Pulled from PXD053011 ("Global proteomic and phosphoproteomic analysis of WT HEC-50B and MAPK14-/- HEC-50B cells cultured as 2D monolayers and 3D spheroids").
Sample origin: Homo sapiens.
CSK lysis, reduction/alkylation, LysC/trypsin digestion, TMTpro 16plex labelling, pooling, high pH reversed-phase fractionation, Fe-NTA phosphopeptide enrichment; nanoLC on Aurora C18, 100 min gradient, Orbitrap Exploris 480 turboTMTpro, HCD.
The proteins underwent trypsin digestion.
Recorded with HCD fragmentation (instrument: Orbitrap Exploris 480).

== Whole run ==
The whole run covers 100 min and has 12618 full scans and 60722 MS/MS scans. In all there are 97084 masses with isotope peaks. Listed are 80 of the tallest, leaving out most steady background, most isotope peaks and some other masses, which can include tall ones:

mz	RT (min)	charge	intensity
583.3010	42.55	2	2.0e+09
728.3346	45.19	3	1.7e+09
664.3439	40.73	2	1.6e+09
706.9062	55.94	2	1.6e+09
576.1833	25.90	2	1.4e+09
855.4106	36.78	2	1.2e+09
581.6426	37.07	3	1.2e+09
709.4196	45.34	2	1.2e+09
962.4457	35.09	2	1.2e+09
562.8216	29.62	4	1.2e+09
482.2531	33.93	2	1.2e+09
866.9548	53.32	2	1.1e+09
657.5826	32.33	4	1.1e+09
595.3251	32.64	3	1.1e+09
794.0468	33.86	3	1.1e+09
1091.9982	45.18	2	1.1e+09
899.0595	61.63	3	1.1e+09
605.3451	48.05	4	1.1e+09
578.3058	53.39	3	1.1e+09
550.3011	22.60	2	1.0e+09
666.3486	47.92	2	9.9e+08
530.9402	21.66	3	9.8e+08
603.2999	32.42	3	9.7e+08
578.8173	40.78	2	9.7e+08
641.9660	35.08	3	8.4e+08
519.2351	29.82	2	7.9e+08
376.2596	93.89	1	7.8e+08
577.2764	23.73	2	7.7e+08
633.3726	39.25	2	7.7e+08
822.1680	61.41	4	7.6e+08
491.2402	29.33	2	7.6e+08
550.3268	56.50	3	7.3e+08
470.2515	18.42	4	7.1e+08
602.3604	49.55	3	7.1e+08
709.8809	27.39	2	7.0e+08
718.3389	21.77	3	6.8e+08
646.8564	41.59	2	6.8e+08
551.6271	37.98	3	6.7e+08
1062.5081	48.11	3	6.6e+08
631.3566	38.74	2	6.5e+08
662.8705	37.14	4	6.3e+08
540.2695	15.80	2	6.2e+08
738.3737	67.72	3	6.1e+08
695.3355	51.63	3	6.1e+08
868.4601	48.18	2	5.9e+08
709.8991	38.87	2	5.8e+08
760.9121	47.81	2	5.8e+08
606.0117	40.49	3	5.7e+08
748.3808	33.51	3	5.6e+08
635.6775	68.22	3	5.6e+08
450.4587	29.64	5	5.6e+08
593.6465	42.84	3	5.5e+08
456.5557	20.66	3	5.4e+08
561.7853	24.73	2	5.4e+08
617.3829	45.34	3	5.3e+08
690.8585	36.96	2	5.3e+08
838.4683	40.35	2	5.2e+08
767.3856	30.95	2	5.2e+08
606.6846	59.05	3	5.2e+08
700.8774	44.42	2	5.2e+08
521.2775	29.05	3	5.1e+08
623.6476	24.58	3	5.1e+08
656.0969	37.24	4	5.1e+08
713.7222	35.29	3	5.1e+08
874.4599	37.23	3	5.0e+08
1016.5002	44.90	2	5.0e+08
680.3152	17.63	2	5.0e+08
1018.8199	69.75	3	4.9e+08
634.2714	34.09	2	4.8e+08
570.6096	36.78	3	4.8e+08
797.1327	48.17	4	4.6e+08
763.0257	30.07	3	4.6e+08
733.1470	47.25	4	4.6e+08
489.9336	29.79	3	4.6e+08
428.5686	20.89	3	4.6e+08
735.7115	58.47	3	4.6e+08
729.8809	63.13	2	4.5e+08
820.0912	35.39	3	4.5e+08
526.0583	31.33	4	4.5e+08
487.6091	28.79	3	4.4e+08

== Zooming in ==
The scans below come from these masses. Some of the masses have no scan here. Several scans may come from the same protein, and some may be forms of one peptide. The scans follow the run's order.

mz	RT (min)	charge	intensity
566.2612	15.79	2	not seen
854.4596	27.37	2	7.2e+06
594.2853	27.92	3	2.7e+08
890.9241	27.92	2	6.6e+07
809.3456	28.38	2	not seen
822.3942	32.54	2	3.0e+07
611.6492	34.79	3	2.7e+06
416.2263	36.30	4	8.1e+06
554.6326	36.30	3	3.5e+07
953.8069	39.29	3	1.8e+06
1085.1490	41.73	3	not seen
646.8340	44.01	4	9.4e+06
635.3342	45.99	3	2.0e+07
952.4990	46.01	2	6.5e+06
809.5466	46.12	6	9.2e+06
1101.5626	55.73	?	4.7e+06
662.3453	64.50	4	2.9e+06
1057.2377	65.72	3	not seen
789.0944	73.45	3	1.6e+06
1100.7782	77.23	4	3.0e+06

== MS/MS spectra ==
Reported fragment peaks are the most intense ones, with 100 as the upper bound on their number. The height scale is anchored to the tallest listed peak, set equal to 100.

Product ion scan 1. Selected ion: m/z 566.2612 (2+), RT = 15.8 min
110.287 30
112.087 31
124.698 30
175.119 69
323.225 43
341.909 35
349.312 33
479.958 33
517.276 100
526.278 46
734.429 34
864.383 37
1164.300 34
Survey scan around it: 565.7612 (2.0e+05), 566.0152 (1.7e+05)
Assignments: none made
What it could be: unassigned

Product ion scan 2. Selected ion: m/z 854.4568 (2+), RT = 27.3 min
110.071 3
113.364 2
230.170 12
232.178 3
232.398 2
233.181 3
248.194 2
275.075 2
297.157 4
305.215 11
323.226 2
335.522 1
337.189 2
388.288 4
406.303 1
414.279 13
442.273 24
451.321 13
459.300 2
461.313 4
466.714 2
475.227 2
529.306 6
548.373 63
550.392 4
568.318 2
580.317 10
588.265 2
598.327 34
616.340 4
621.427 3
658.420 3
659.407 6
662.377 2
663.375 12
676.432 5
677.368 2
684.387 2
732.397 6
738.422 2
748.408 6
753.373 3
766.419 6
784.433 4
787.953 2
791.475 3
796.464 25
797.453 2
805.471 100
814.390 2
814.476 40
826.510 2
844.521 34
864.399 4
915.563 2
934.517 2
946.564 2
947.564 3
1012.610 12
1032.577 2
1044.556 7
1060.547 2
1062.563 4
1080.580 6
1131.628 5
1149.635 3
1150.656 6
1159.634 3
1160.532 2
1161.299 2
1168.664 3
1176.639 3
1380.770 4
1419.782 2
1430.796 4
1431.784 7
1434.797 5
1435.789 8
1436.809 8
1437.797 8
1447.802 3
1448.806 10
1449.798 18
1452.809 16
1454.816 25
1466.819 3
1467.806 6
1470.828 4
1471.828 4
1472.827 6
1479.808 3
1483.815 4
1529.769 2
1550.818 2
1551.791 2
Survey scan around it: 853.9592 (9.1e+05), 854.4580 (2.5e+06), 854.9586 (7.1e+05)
Assignments:
451.321 y1 +K(tmtpro)
548.373 y2 +P
676.432 y3 +Q
844.521 y5 +PA
915.563 y6 +A
1012.610 y7 +P
442.273 b1 +(tmtpro)-H
529.306 b2 +S
864.399 b5 +S(ph)PA
1160.532 b8 +PAQ
658.420 y3-H2O
659.407 y3-NH3
1168.664 y9-H3PO4
598.327 b3-H3PO4
766.419 b5-H3PO4
1062.563 b8-H3PO4
580.317 b9-H3PO4++
414.279 a1
805.471 precursor-H3PO4++
297.157 int(PAQ)
337.189 int(PAPA)
110.071 immonium H
305.215 cleaved tag
What it could be:
1) (tmtpro)-HSS(ph)PAPAQPK(tmtpro) (98%)

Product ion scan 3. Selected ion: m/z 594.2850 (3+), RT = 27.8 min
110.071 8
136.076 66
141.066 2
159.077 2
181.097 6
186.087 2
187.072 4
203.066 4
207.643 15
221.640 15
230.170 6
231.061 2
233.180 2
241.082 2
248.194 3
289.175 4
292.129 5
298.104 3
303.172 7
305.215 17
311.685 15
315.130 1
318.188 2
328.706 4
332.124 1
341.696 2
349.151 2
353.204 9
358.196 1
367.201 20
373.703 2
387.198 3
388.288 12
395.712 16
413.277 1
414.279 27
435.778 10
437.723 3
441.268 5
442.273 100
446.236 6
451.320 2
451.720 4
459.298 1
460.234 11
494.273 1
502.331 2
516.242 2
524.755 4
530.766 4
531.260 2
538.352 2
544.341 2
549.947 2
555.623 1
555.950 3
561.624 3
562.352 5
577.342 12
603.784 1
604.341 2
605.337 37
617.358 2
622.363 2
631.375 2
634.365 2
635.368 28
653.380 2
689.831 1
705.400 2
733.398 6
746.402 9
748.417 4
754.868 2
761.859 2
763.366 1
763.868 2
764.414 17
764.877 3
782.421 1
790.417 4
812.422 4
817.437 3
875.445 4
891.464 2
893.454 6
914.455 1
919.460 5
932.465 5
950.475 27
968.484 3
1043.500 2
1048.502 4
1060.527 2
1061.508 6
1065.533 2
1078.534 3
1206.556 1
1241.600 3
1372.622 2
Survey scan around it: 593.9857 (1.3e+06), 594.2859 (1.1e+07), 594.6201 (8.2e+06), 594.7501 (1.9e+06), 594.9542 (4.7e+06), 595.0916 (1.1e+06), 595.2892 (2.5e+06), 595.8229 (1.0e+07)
Assignments:
442.273 b1 +(tmtpro)-H
221.640 b1++
605.337 b2 +Y
303.172 b2++
733.398 b3 +Q
367.201 b3++
790.417 b4 +G
395.712 b4++
919.460 b5 +E
460.234 b5++
1048.502 b6 +E
524.755 b6++
203.066 y2-H3PO4
635.368 y3-H3PO4
318.188 y3-H3PO4++
764.414 y4-H3PO4
893.454 y5-H3PO4
950.475 y6-H3PO4
1078.534 y7-H3PO4
1241.600 y8-H3PO4
358.196 b3-H2O++
387.198 b4-NH3++
451.720 b5-NH3++
516.242 b6-NH3++
414.279 a1
577.342 a2
705.400 a3
891.464 a5
561.624 precursor-H3PO4+++
159.077 int(GE-CO)
186.087 int(QG)
187.072 int(GE)
292.129 int(YQ)
315.130 int(QGE)
349.151 int(YQG)
544.341 int(EK(tmtpro)-H2O)
562.352 int(EK(tmtpro))
748.417 int(GEEK(tmtpro))
110.071 immonium H
136.076 immonium Y
305.215 cleaved tag
What it could be:
1) (tmtpro)-HYQGEEK(tmtpro)S(ph)D (99%)

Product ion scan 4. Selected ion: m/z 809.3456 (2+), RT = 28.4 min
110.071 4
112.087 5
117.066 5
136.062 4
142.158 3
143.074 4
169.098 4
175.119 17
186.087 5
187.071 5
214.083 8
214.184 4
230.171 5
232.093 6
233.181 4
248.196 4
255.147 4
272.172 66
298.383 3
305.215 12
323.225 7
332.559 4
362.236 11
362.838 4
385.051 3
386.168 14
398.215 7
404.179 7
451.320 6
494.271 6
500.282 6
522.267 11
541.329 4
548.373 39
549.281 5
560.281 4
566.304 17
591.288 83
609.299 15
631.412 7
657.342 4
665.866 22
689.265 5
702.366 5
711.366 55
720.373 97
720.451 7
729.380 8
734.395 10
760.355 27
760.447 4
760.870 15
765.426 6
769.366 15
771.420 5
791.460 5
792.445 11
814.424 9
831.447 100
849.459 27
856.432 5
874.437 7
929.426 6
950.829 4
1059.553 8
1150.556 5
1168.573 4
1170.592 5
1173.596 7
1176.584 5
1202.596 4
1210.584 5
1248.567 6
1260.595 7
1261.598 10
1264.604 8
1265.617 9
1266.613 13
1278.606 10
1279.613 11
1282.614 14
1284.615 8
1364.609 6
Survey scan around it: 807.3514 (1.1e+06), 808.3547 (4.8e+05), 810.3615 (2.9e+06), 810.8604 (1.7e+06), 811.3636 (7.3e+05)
Assignments:
175.119 y1 +R
272.172 y2 +P
929.426 y9
362.236 b1 +(tmtpro)-G
522.267 b2 +C(cam)
689.265 b3 +S(ph)
255.147 y2-NH3
398.215 y4-H3PO4
566.304 y6-H3PO4
734.395 y8-H3PO4
831.447 y9-H3PO4
591.288 b3-H3PO4
856.432 b6-H3PO4
494.271 a2
760.355 precursor-H3PO4++
112.087 immonium R-NH3
305.215 cleaved tag
What it could be:
1) (tmtpro)-GC(cam)S(ph)PPAPAGS(ph)PR (99%)

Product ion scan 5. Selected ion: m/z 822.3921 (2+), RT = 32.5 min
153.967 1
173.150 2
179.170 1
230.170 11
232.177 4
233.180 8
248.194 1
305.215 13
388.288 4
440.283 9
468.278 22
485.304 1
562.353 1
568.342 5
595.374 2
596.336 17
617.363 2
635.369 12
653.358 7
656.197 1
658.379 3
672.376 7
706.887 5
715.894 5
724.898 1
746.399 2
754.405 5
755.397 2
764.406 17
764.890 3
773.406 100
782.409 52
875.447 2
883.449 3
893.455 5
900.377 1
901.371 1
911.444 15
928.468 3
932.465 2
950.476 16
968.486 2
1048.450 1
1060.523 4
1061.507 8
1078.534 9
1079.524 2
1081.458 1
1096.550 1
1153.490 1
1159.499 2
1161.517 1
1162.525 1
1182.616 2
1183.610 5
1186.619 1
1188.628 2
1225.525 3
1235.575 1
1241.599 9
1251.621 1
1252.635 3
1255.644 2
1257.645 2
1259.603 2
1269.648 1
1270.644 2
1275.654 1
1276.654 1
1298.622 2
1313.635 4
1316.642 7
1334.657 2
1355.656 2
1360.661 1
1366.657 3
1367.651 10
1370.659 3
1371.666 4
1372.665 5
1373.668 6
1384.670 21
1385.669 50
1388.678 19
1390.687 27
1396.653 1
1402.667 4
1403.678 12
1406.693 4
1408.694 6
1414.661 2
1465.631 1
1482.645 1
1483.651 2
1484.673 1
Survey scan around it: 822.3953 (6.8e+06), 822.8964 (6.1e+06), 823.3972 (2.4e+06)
Relative to scan 3, this peptide measures about 137.06 Da lighter. Shifted by that mass: that scan's b2 to 468.278 (b1 here), b3 to 596.336 (b2 here), b4 to 653.358 (b3 here), b6 to 911.444 (b5 here).
Assignments:
1048.450 y6
468.278 b1 +(tmtpro)-Y
596.336 b2 +Q
653.358 b3 +G
911.444 b5 +EE
672.376 b6++ +K(tmtpro)
635.369 y3-H3PO4
764.406 y4-H3PO4
893.455 y5-H3PO4
950.476 y6-H3PO4
1078.534 y7-H3PO4
706.887 b7-H3PO4++
440.283 a1
568.342 a2
883.449 a5
773.406 precursor-H3PO4++
562.353 int(EK(tmtpro))
305.215 cleaved tag
What it could be:
1) (tmtpro)-YQGEEK(tmtpro)S(ph)D (99%)

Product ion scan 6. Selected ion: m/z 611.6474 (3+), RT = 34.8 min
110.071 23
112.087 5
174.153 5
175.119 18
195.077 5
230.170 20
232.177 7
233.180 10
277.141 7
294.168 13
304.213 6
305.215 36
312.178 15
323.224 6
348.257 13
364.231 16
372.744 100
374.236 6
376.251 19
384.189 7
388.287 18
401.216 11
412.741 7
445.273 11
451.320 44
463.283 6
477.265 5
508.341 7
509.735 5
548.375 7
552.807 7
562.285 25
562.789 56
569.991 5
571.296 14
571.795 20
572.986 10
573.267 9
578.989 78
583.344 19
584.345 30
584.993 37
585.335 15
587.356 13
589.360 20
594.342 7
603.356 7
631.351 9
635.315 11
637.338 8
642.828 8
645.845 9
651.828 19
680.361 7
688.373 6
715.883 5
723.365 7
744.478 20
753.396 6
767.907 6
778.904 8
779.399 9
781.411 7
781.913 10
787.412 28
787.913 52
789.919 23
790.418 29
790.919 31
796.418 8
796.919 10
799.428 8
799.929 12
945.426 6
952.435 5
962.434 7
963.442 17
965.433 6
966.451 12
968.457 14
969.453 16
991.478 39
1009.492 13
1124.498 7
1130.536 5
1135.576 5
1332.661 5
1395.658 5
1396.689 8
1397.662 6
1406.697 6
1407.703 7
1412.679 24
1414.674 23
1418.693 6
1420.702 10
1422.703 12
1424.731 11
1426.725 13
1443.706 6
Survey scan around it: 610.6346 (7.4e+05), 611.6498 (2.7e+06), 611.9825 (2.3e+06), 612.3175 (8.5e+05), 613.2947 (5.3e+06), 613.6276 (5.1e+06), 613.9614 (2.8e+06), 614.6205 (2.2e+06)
Assignments:
451.320 y1 +K(tmtpro)
304.213 y2++ +R
744.478 y3 +H
372.744 y3++
552.807 y7++
645.845 y8++ +W
376.251 b1 +(tmtpro)-A
364.231 y3-NH3++
637.338 y8-NH3++
680.361 y9-H3PO4++
445.273 b2-H3PO4
631.351 b3-H3PO4
688.373 b4-H3PO4
991.478 b7-H3PO4
642.828 b9-H3PO4++
348.257 a1
578.989 precursor-H3PO4+++
110.071 immonium H
112.087 immonium R-NH3
305.215 cleaved tag
What it could be:
1) (tmtpro)-AS(ph)WGSTDHRK(tmtpro) (98%)

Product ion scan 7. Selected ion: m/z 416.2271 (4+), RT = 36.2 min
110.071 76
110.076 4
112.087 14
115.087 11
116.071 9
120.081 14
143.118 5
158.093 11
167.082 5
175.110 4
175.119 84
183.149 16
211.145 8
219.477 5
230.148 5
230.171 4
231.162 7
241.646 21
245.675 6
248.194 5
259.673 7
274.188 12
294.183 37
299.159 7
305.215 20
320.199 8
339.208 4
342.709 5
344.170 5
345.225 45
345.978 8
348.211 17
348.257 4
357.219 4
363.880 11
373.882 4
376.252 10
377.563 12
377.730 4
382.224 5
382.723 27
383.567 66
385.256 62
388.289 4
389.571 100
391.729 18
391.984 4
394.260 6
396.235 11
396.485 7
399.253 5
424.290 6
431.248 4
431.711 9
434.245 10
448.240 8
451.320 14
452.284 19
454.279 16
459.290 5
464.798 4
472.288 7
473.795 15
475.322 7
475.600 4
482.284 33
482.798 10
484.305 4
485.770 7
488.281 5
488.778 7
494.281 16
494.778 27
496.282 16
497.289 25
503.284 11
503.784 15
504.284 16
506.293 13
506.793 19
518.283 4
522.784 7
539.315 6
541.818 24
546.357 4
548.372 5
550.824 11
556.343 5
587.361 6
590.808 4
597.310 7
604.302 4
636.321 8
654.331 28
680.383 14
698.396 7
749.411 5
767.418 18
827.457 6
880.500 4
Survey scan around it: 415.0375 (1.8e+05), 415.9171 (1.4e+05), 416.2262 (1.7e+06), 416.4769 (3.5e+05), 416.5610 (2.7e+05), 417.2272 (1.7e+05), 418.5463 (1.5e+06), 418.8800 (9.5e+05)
Assignments:
175.119 y1 +R
274.188 y2 +V
345.225 y3 +A
482.284 y4 +H
241.646 y4++
597.310 y5 +D
299.159 y5++
654.331 y6 +G
767.418 y7 +L
880.500 y8 +L
231.162 b1++ +(tmtpro)-R
259.673 b2++ +G
448.240 b5++ +S(ph)PL
590.808 b8++ +LGD
158.093 y1-NH3
636.321 y6-H2O
749.411 y7-H2O
587.361 b3-H3PO4
294.183 b3-H3PO4++
342.709 b4-H3PO4++
399.253 b5-H3PO4++
484.305 b7-H3PO4++
541.818 b8-H3PO4++
391.729 precursor-H3PO4++++
110.071 immonium H
112.087 immonium R-NH3
305.215 cleaved tag
391.984 precursor-H3PO4++++ M+1
What it could be:
1) (tmtpro)-RGS(ph)PLLGDHAVR (99%)

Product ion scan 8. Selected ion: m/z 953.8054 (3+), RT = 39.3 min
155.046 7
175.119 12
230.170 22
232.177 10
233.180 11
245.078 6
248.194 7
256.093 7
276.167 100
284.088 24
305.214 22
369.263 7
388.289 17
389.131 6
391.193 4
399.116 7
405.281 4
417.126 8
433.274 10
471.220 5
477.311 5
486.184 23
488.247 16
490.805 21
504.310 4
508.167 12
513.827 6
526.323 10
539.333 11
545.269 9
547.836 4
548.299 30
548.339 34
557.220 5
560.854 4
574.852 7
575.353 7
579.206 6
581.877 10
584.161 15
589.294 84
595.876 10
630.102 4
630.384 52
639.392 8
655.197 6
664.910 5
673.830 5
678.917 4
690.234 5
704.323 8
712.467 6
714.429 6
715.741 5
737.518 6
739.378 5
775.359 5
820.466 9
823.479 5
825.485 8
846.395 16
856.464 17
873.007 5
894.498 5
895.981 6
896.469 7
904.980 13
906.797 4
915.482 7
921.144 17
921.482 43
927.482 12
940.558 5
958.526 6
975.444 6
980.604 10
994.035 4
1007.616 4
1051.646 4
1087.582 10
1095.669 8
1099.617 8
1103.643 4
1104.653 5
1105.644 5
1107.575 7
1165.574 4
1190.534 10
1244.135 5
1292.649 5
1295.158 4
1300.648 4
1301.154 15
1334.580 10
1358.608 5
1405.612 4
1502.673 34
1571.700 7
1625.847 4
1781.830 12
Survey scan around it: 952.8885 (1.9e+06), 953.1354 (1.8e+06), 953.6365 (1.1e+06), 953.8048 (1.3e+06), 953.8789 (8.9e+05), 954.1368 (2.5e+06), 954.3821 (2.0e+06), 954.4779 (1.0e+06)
Assignments:
175.119 y1 +R
276.167 y2 +T
391.193 y3 +D
488.247 y4 +P
589.294 y5 +T
704.323 y6 +D
775.359 y7 +A
846.395 y8 +A
975.444 y9 +E
1190.534 y11 +SQ
1334.580 y13 +GS
1405.612 y14 +A
1502.673 y15 +P
433.274 b1 +(tmtpro)-Q
548.299 b2 +D
980.604 b3 +K(tmtpro)
490.805 b3++
539.333 b4++ +P
595.876 b5++ +L
471.220 y4-NH3
1571.700 y16-H3PO4
1781.830 y18-H3PO4
1107.575 y19-H3PO4++
630.384 b6-H3PO4++
678.917 b7-H3PO4++
714.429 b8-H3PO4++
958.526 b13-H3PO4++
994.035 b14-H3PO4++
405.281 a1
921.144 precursor-H3PO4+++
548.339 int(DK(tmtpro))
305.214 cleaved tag
921.482 precursor-H3PO4+++ M+1
What it could be:
1) (tmtpro)-QDK(tmtpro)PLS(ph)PAGSSQEAADTPDTR (99%)

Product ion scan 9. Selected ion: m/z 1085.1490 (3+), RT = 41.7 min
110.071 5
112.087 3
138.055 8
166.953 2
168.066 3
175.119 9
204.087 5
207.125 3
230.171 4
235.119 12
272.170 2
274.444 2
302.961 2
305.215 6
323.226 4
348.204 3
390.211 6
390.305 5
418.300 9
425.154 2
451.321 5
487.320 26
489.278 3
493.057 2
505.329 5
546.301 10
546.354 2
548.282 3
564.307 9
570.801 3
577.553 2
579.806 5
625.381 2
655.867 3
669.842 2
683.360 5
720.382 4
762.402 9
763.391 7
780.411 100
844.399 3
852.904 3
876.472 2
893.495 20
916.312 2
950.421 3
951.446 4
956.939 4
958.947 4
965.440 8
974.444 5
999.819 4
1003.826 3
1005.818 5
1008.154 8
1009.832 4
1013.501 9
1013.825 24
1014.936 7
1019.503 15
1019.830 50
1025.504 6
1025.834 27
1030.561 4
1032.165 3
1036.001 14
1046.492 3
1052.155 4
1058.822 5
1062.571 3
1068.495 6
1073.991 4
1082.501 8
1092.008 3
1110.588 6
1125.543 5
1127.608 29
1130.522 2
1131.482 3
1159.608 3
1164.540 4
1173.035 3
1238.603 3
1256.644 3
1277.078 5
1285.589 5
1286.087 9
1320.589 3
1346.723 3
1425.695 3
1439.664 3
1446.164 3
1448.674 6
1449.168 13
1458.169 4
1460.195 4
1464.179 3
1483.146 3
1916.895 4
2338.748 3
Assignments:
175.119 y1 +R
390.211 y3 +SQ
489.278 y4 +V
546.301 y5 +G
683.360 y6 +H
780.411 y7 +P
893.495 y8 +L
1030.561 y9 +H
1127.608 y10 +P
564.307 y10++
1256.644 y11 +E
1916.895 y17
958.947 y17++
418.300 b1 +(tmtpro)-L
762.402 y7-H2O
763.391 y7-NH3
876.472 y8-NH3
1110.588 y10-NH3
1285.589 y23-H3PO4++
487.320 b2-H3PO4
1131.482 b17-H3PO4++
390.305 a1
1052.155 precursor-H3PO4+++
207.125 int(PH-CO)
235.119 int(PH)
348.204 int(PHL)
110.071 immonium H
112.087 immonium R-NH3
305.215 cleaved tag
1286.087 y23-H3PO4++ M+1
What it could be:
1) (tmtpro)-LS(ph)PERSS(ph)DSESNENEPHLPHGVSQR isolated at M+1 (35%)
2) (tmtpro)-LS(ph)PERS(ph)SDSESNENEPHLPHGVSQR isolated at M+1 (30%)
3) (tmtpro)-LSPERS(ph)S(ph)DSESNENEPHLPHGVSQR isolated at M+1 (10%)
4) (tmtpro)-LS(ph)PERSSDS(ph)ESNENEPHLPHGVSQR isolated at M+1 (5%)
5) anything else (20%)
The site of the modification is ambiguous.

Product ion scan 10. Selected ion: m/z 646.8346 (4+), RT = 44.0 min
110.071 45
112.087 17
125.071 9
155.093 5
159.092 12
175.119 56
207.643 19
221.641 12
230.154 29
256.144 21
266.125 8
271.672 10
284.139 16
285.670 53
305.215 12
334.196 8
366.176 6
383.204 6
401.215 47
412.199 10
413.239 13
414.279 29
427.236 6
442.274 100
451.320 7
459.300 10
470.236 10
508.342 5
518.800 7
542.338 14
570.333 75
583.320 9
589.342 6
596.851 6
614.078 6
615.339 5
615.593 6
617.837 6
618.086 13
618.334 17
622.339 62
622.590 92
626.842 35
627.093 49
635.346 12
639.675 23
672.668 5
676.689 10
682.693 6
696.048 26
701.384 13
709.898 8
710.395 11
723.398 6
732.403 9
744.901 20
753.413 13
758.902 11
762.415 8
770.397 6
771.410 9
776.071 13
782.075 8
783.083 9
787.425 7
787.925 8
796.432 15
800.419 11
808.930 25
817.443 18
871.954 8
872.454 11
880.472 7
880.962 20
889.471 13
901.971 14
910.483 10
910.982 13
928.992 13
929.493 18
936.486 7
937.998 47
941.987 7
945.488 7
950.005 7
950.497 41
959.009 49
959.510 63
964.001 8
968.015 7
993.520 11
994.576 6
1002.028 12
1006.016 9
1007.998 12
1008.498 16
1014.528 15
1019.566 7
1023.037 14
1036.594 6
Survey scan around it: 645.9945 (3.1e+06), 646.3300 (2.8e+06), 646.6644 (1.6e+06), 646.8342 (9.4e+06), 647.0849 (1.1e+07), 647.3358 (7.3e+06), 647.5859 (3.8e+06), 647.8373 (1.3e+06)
Assignments:
175.119 y1 +R
401.215 y3 +PE
1007.998 y16++
442.274 b1 +(tmtpro)-H
221.641 b1++
570.333 b2 +Q
285.670 b2++
334.196 b3++ +P
427.236 b4++ +W
635.346 b13+++
383.204 y3-H2O
470.236 y4-H3PO4
1036.594 y9-H3PO4
518.800 y9-H3PO4++
596.851 y10-H3PO4++
709.898 y12-H3PO4++
753.413 y13-H3PO4++
817.443 y14-H3PO4++
910.483 y15-H3PO4++
959.009 y16-H3PO4++
1023.037 y17-H3PO4++
414.279 a1
542.338 a2
622.339 precursor-H3PO4++++
412.199 int(QPW)
110.071 immonium H
112.087 immonium R-NH3
159.092 immonium W
305.215 cleaved tag
622.590 precursor-H3PO4++++ M+1
710.395 y12-H3PO4++ M+1
910.982 y15-H3PO4++ M+1
959.510 y16-H3PO4++ M+1
1008.498 y16++ M+1
What it could be:
1) (tmtpro)-HQPWQSPERPLSRLS(ph)PER (95%)

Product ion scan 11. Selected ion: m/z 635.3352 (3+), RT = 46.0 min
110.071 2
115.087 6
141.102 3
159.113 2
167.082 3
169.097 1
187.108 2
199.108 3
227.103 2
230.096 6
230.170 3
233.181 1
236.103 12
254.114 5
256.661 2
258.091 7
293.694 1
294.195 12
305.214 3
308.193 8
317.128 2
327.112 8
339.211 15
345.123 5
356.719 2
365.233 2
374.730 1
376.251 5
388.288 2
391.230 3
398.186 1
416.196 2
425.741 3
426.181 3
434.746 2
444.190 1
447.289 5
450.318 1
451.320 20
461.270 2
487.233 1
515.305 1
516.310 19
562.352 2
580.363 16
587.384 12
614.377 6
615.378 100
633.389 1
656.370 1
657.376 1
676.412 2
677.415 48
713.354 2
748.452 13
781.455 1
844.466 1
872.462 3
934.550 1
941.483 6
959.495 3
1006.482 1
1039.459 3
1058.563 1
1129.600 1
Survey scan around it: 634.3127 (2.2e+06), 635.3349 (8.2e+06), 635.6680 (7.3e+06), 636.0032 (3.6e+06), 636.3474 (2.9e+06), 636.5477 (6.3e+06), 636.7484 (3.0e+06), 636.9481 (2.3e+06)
Assignments:
451.320 y1 +K(tmtpro)
580.363 y2 +E
677.415 y3 +P
339.211 y3++
748.452 y4 +A
374.730 y4++
934.550 y6 +SV
376.251 b1 +(tmtpro)-A
447.289 b2 +A
713.354 b4 +S(ph)V
562.352 y2-H2O
516.310 b3-H3PO4
615.378 b4-H3PO4
872.462 b6-H3PO4
959.495 b7-H3PO4
1039.459 b7-H2O
1058.563 b8-H3PO4
1129.600 b9-H3PO4
141.102 int(AP-CO)
159.113 int(SV-CO)
169.097 int(AP)
187.108 int(SV)
199.108 int(PE-CO)
227.103 int(PE)
230.096 int(PC(cam)-CO)
258.091 int(PC(cam))
327.112 int(PC(cam)S-H2O)
345.123 int(PC(cam)S)
444.190 int(VPC(cam)S)
305.214 cleaved tag
What it could be:
1) (tmtpro)-AAS(ph)VPC(cam)SVAPEK(tmtpro) (99%)

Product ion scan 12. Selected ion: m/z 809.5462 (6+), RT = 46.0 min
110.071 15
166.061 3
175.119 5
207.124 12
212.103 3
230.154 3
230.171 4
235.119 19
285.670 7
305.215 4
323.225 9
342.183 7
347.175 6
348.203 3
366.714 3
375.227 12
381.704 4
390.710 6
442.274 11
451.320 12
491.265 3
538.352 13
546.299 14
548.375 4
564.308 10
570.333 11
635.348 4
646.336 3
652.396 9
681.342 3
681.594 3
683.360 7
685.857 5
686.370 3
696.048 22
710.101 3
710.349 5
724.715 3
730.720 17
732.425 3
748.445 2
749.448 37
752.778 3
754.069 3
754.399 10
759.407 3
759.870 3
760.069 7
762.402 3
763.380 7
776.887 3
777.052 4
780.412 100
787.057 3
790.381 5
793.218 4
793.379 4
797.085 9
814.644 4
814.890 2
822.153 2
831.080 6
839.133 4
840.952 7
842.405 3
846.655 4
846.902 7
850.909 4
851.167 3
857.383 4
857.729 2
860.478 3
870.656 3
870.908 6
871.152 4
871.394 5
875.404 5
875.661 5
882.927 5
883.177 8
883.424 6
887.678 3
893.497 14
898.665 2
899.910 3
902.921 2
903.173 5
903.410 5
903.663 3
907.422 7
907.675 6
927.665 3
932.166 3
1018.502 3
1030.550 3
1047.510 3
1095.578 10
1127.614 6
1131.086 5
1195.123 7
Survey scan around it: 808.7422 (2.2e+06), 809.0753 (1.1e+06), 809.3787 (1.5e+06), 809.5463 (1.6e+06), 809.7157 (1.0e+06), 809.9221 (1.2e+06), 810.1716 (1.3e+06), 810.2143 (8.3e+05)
Assignments:
175.119 y1 +R
546.299 y5
683.360 y6 +H
342.183 y6++
780.412 y7 +P
390.710 y7++
893.497 y8 +L
1030.550 y9 +H
1127.614 y10 +P
564.308 y10++
685.857 y12++ +NE
850.909 y15++ +SNE
442.274 b1 +(tmtpro)-H
570.333 b2 +Q
285.670 b2++
491.265 b5++ +PWQ
762.402 y7-H2O
763.380 y7-NH3
381.704 y7-H2O++
348.203 int(PHL)
110.071 immonium H
305.215 cleaved tag
What it could be:
1) (tmtpro)-HQPWQS(ph)PERPLSRLS(ph)PERSSDSESNENEPHLPHGVSQR isolated at M+1 (25%)
2) (tmtpro)-HQPWQS(ph)PERPLSRLSPERSS(ph)DSESNENEPHLPHGVSQR isolated at M+1 (10%)
3) (tmtpro)-HQPWQS(ph)PERPLS(ph)RLSPERSSDSESNENEPHLPHGVSQR isolated at M+1 (5%)
4) (tmtpro)-HQPWQS(ph)PERPLSRLSPERS(ph)SDSESNENEPHLPHGVSQR isolated at M+1 (5%)
5) anything else (55%)
The site of the modification is ambiguous.

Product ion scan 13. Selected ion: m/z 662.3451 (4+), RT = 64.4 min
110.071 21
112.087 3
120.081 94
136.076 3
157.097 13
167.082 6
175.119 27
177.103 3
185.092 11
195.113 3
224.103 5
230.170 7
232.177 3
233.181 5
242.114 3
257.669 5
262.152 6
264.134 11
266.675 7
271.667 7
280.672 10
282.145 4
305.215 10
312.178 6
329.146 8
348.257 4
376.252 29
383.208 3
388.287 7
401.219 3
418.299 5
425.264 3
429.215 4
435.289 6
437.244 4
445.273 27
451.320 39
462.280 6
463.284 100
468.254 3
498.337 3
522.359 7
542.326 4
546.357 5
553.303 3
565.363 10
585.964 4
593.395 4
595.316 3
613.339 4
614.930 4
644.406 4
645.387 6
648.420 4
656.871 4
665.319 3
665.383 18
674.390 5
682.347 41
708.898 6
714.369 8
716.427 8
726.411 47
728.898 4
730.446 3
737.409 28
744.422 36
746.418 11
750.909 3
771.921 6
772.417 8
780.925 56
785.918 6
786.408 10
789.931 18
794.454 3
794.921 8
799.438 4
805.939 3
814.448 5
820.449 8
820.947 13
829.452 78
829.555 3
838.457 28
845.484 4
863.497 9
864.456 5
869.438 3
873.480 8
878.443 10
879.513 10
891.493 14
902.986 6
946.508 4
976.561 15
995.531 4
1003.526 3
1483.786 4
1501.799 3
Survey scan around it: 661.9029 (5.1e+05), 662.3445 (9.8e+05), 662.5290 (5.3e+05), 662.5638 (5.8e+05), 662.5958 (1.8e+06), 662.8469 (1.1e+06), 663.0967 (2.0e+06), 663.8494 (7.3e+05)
Assignments:
175.119 y1 +R
312.178 y2 +H
425.264 y3 +L
682.347 y5 +PC(cam)
714.369 y11++
878.443 y15++
585.964 y15+++
376.252 b1 +(tmtpro)-A
463.284 b2 +S
744.422 b5 +PPS
891.493 b6 +F
665.319 y5-NH3
864.456 y7-H3PO4
665.383 y11-H3PO4++
708.898 y12-H3PO4++
737.409 y13-H3PO4++
780.925 y14-H3PO4++
829.452 y15-H3PO4++
869.438 y15-H2O++
902.986 y16-H3PO4++
946.508 y17-H3PO4++
445.273 b2-H2O
542.326 b3-H2O
726.411 b5-H2O
873.480 b6-H2O
348.257 a1
435.289 a2
716.427 a5
863.497 a6
157.097 int(SP-CO)
167.082 int(SP-H2O)
185.092 int(SP)
195.113 int(PP)
224.103 int(PSG-H2O)
242.114 int(PSG)
264.134 int(SPP-H2O)
282.145 int(SPP)
329.146 int(PSGS)
429.215 int(PPSF)
110.071 immonium H
112.087 immonium R-NH3
120.081 immonium F
305.215 cleaved tag
What it could be:
1) (tmtpro)-ASPPSFPSGSPVLRLS(ph)PC(cam)LHR (98%)

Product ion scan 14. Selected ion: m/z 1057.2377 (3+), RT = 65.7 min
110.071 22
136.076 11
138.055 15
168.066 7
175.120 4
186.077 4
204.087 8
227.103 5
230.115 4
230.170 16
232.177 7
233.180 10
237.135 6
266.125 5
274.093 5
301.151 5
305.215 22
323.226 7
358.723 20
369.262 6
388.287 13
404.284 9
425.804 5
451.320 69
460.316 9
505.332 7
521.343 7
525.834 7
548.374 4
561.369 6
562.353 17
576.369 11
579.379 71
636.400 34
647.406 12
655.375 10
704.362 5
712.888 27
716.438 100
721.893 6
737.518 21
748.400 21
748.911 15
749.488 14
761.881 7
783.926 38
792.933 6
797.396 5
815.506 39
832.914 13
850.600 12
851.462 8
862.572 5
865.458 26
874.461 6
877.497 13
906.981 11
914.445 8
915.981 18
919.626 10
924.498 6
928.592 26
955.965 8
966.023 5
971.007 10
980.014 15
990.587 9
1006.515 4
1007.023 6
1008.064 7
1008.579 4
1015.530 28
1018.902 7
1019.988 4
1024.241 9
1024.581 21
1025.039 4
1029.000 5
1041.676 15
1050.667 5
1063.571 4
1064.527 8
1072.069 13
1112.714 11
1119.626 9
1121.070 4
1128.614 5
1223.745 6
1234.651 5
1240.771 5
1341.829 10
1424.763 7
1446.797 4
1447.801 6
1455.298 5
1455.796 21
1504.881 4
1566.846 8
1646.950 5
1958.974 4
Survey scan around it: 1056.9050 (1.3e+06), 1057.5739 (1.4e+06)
Assignments: none made
What it could be: not identified

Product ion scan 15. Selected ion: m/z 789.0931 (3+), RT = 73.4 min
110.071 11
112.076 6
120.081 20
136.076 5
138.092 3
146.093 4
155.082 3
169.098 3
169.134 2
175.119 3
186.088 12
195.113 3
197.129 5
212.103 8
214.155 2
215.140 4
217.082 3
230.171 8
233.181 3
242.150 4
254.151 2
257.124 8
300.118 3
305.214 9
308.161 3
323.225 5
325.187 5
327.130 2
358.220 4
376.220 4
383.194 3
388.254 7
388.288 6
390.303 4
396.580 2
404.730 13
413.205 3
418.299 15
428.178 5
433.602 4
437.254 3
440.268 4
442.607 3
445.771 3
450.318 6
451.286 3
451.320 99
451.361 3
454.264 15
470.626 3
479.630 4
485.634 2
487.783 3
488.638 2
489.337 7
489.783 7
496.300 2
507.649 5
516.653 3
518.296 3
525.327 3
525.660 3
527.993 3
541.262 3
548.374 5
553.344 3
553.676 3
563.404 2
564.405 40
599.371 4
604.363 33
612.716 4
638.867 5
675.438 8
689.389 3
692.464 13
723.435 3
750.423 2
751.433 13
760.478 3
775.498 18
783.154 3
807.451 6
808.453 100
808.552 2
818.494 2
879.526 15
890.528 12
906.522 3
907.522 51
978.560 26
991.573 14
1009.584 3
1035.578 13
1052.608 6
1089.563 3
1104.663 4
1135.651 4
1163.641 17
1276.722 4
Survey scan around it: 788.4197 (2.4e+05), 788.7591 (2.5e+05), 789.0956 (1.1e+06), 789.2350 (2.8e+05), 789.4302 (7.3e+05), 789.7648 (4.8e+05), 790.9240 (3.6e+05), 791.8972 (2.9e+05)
Assignments:
451.320 y1 +K(tmtpro)
564.405 y2 +I
692.464 y3 +Q
418.299 b1 +(tmtpro)-L
489.337 b2 +A
604.363 b3 +D
751.433 b4 +F
808.453 b5 +G
907.522 b6 +V
978.560 b7 +A
1035.578 b8 +G
1163.641 b9 +Q
1276.722 b10 +L
675.438 y3-NH3
775.498 y4-H3PO4
388.254 y4-H3PO4++
890.528 y5-H3PO4
445.771 y5-H3PO4++
991.573 y6-H3PO4
1104.663 y7-H3PO4
390.303 a1
723.435 a4
879.526 a6
1135.651 a9
186.088 int(GQ)
197.129 int(LT-H2O)
214.155 int(QL-CO)
215.140 int(LT)
217.082 int(TD)
242.150 int(QL)
257.124 int(AGQ)
120.081 immonium F
305.214 cleaved tag
What it could be:
1) (tmtpro)-LADFGVAGQLTDT(ph)QIK(tmtpro) (99%)

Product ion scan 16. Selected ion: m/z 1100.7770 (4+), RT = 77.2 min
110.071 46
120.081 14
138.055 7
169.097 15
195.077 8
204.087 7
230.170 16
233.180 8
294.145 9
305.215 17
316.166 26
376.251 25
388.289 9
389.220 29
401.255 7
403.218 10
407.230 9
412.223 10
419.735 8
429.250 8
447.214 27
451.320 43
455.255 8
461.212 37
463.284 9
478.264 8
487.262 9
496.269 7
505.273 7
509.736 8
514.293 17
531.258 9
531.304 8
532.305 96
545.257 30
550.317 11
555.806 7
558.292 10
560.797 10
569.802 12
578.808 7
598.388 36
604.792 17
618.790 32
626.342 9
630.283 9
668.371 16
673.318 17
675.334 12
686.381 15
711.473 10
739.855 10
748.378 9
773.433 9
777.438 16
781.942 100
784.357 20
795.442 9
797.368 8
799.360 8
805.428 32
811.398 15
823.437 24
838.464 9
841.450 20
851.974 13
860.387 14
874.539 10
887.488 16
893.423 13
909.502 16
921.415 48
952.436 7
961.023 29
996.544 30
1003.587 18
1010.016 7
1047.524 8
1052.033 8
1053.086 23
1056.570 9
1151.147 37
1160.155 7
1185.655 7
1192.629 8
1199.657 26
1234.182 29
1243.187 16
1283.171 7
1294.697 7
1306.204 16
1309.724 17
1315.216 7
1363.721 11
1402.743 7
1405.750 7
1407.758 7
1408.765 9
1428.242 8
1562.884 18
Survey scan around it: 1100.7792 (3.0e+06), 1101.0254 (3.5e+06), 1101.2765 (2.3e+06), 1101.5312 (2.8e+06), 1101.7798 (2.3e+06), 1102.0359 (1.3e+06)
Assignments:
451.320 y1 +K(tmtpro)
598.388 y2 +F
711.473 y3 +I
874.539 y4 +Y
1309.724 y8
1562.884 y10 +PR
781.942 y10++
1010.016 y14++
376.251 b1 +(tmtpro)-A
463.284 b2 +S
630.283 b3 +S(ph)
784.357 b5 +PG
921.415 b6 +H
461.212 b6++
509.736 b7++ +P
545.257 b8++ +A
618.790 b9++ +F
675.334 b10++ +L
739.855 b11++ +E
797.368 b12++ +D
773.433 y10-NH3++
851.974 y12-H3PO4++
887.488 y13-H3PO4++
961.023 y14-H3PO4++
996.544 y15-H3PO4++
1053.086 y16-H3PO4++
1151.147 y18-H3PO4++
1243.187 y20-H3PO4++
1283.171 y20-H2O++
532.305 b3-H3PO4
686.381 b5-H3PO4
823.437 b6-H3PO4
412.223 b6-H3PO4++
496.269 b8-H3PO4++
569.802 b9-H3PO4++
626.342 b10-H3PO4++
748.378 b12-H3PO4++
860.387 b14-H3PO4++
952.436 b16-H3PO4++
893.423 a6
169.097 int(PA)
316.166 int(PAF)
429.250 int(PAFL)
558.292 int(PAFLE)
673.318 int(PAFLED)
110.071 immonium H
120.081 immonium F
305.215 cleaved tag
What it could be:
1) (tmtpro)-ASS(ph)PGHPAFLEDGS(ph)PSPVLAFAAS(ph)PRPNHSYIFK(tmtpro) (75%)
2) (tmtpro)-ASS(ph)PGHPAFLEDGSPS(ph)PVLAFAAS(ph)PRPNHSYIFK(tmtpro) (25%)
The site of the modification is ambiguous.

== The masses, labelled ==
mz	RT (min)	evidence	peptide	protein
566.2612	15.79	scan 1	unlabelled	-
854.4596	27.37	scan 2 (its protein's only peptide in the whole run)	(tmtpro)-HSS(ph)PAPAQPK(tmtpro)	USP31 (rests on one peptide)
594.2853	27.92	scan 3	(tmtpro)-HYQGEEK(tmtpro)S(ph)D	GTF2F2
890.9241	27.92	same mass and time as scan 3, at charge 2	(tmtpro)-HYQGEEK(tmtpro)S(ph)D	GTF2F2
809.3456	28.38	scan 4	(tmtpro)-GC(cam)S(ph)PPAPAGS(ph)PR	FAM117A
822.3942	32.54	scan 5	(tmtpro)-YQGEEK(tmtpro)S(ph)D	GTF2F2
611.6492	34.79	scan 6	(tmtpro)-AS(ph)WGSTDHRK(tmtpro)	FAM117A
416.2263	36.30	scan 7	(tmtpro)-RGS(ph)PLLGDHAVR	FAM117A
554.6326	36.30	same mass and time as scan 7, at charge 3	(tmtpro)-RGS(ph)PLLGDHAVR	FAM117A
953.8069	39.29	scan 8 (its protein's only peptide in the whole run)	(tmtpro)-QDK(tmtpro)PLS(ph)PAGSSQEAADTPDTR	YJU2B (rests on one peptide)
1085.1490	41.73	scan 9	(tmtpro)-LS(ph)PERSS(ph)DSESNENEPHLPHGVSQR isolated at M+1 (only a guess)	ELAC2, if the peptide is right
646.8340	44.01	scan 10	(tmtpro)-HQPWQSPERPLSRLS(ph)PER	ELAC2
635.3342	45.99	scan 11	(tmtpro)-AAS(ph)VPC(cam)SVAPEK(tmtpro)	FAM117A
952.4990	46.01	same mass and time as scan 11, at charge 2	(tmtpro)-AAS(ph)VPC(cam)SVAPEK(tmtpro)	FAM117A
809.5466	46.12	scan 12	(tmtpro)-HQPWQS(ph)PERPLSRLS(ph)PERSSDSESNENEPHLPHGVSQR isolated at M+1 (only a guess)	ELAC2, if the peptide is right
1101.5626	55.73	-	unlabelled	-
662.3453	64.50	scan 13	(tmtpro)-ASPPSFPSGSPVLRLS(ph)PC(cam)LHR	FAM117A
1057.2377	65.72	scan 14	unlabelled	-
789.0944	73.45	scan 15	(tmtpro)-LADFGVAGQLTDT(ph)QIK(tmtpro)	STK24 (or a close relative)
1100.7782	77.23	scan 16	(tmtpro)-ASS(ph)PGHPAFLEDGS(ph)PSPVLAFAAS(ph)PRPNHSYIFK(tmtpro) (site uncertain)	FAM117A

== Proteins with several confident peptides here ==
- Scans 3 and 5: 2 peptides of General transcription factor IIF subunit 2 (GTF2F2, P13984). These scans cover residues 241-249 of its 249 residues.
- Scans 4, 6, 7, 11, 13 and 16: 6 peptides of Protein FAM117A (FAM117A, Q9C073). These scans cover residues 27-38, 65-76, 144-153, 176-187, 192-212 and 304-337 of its 453 residues.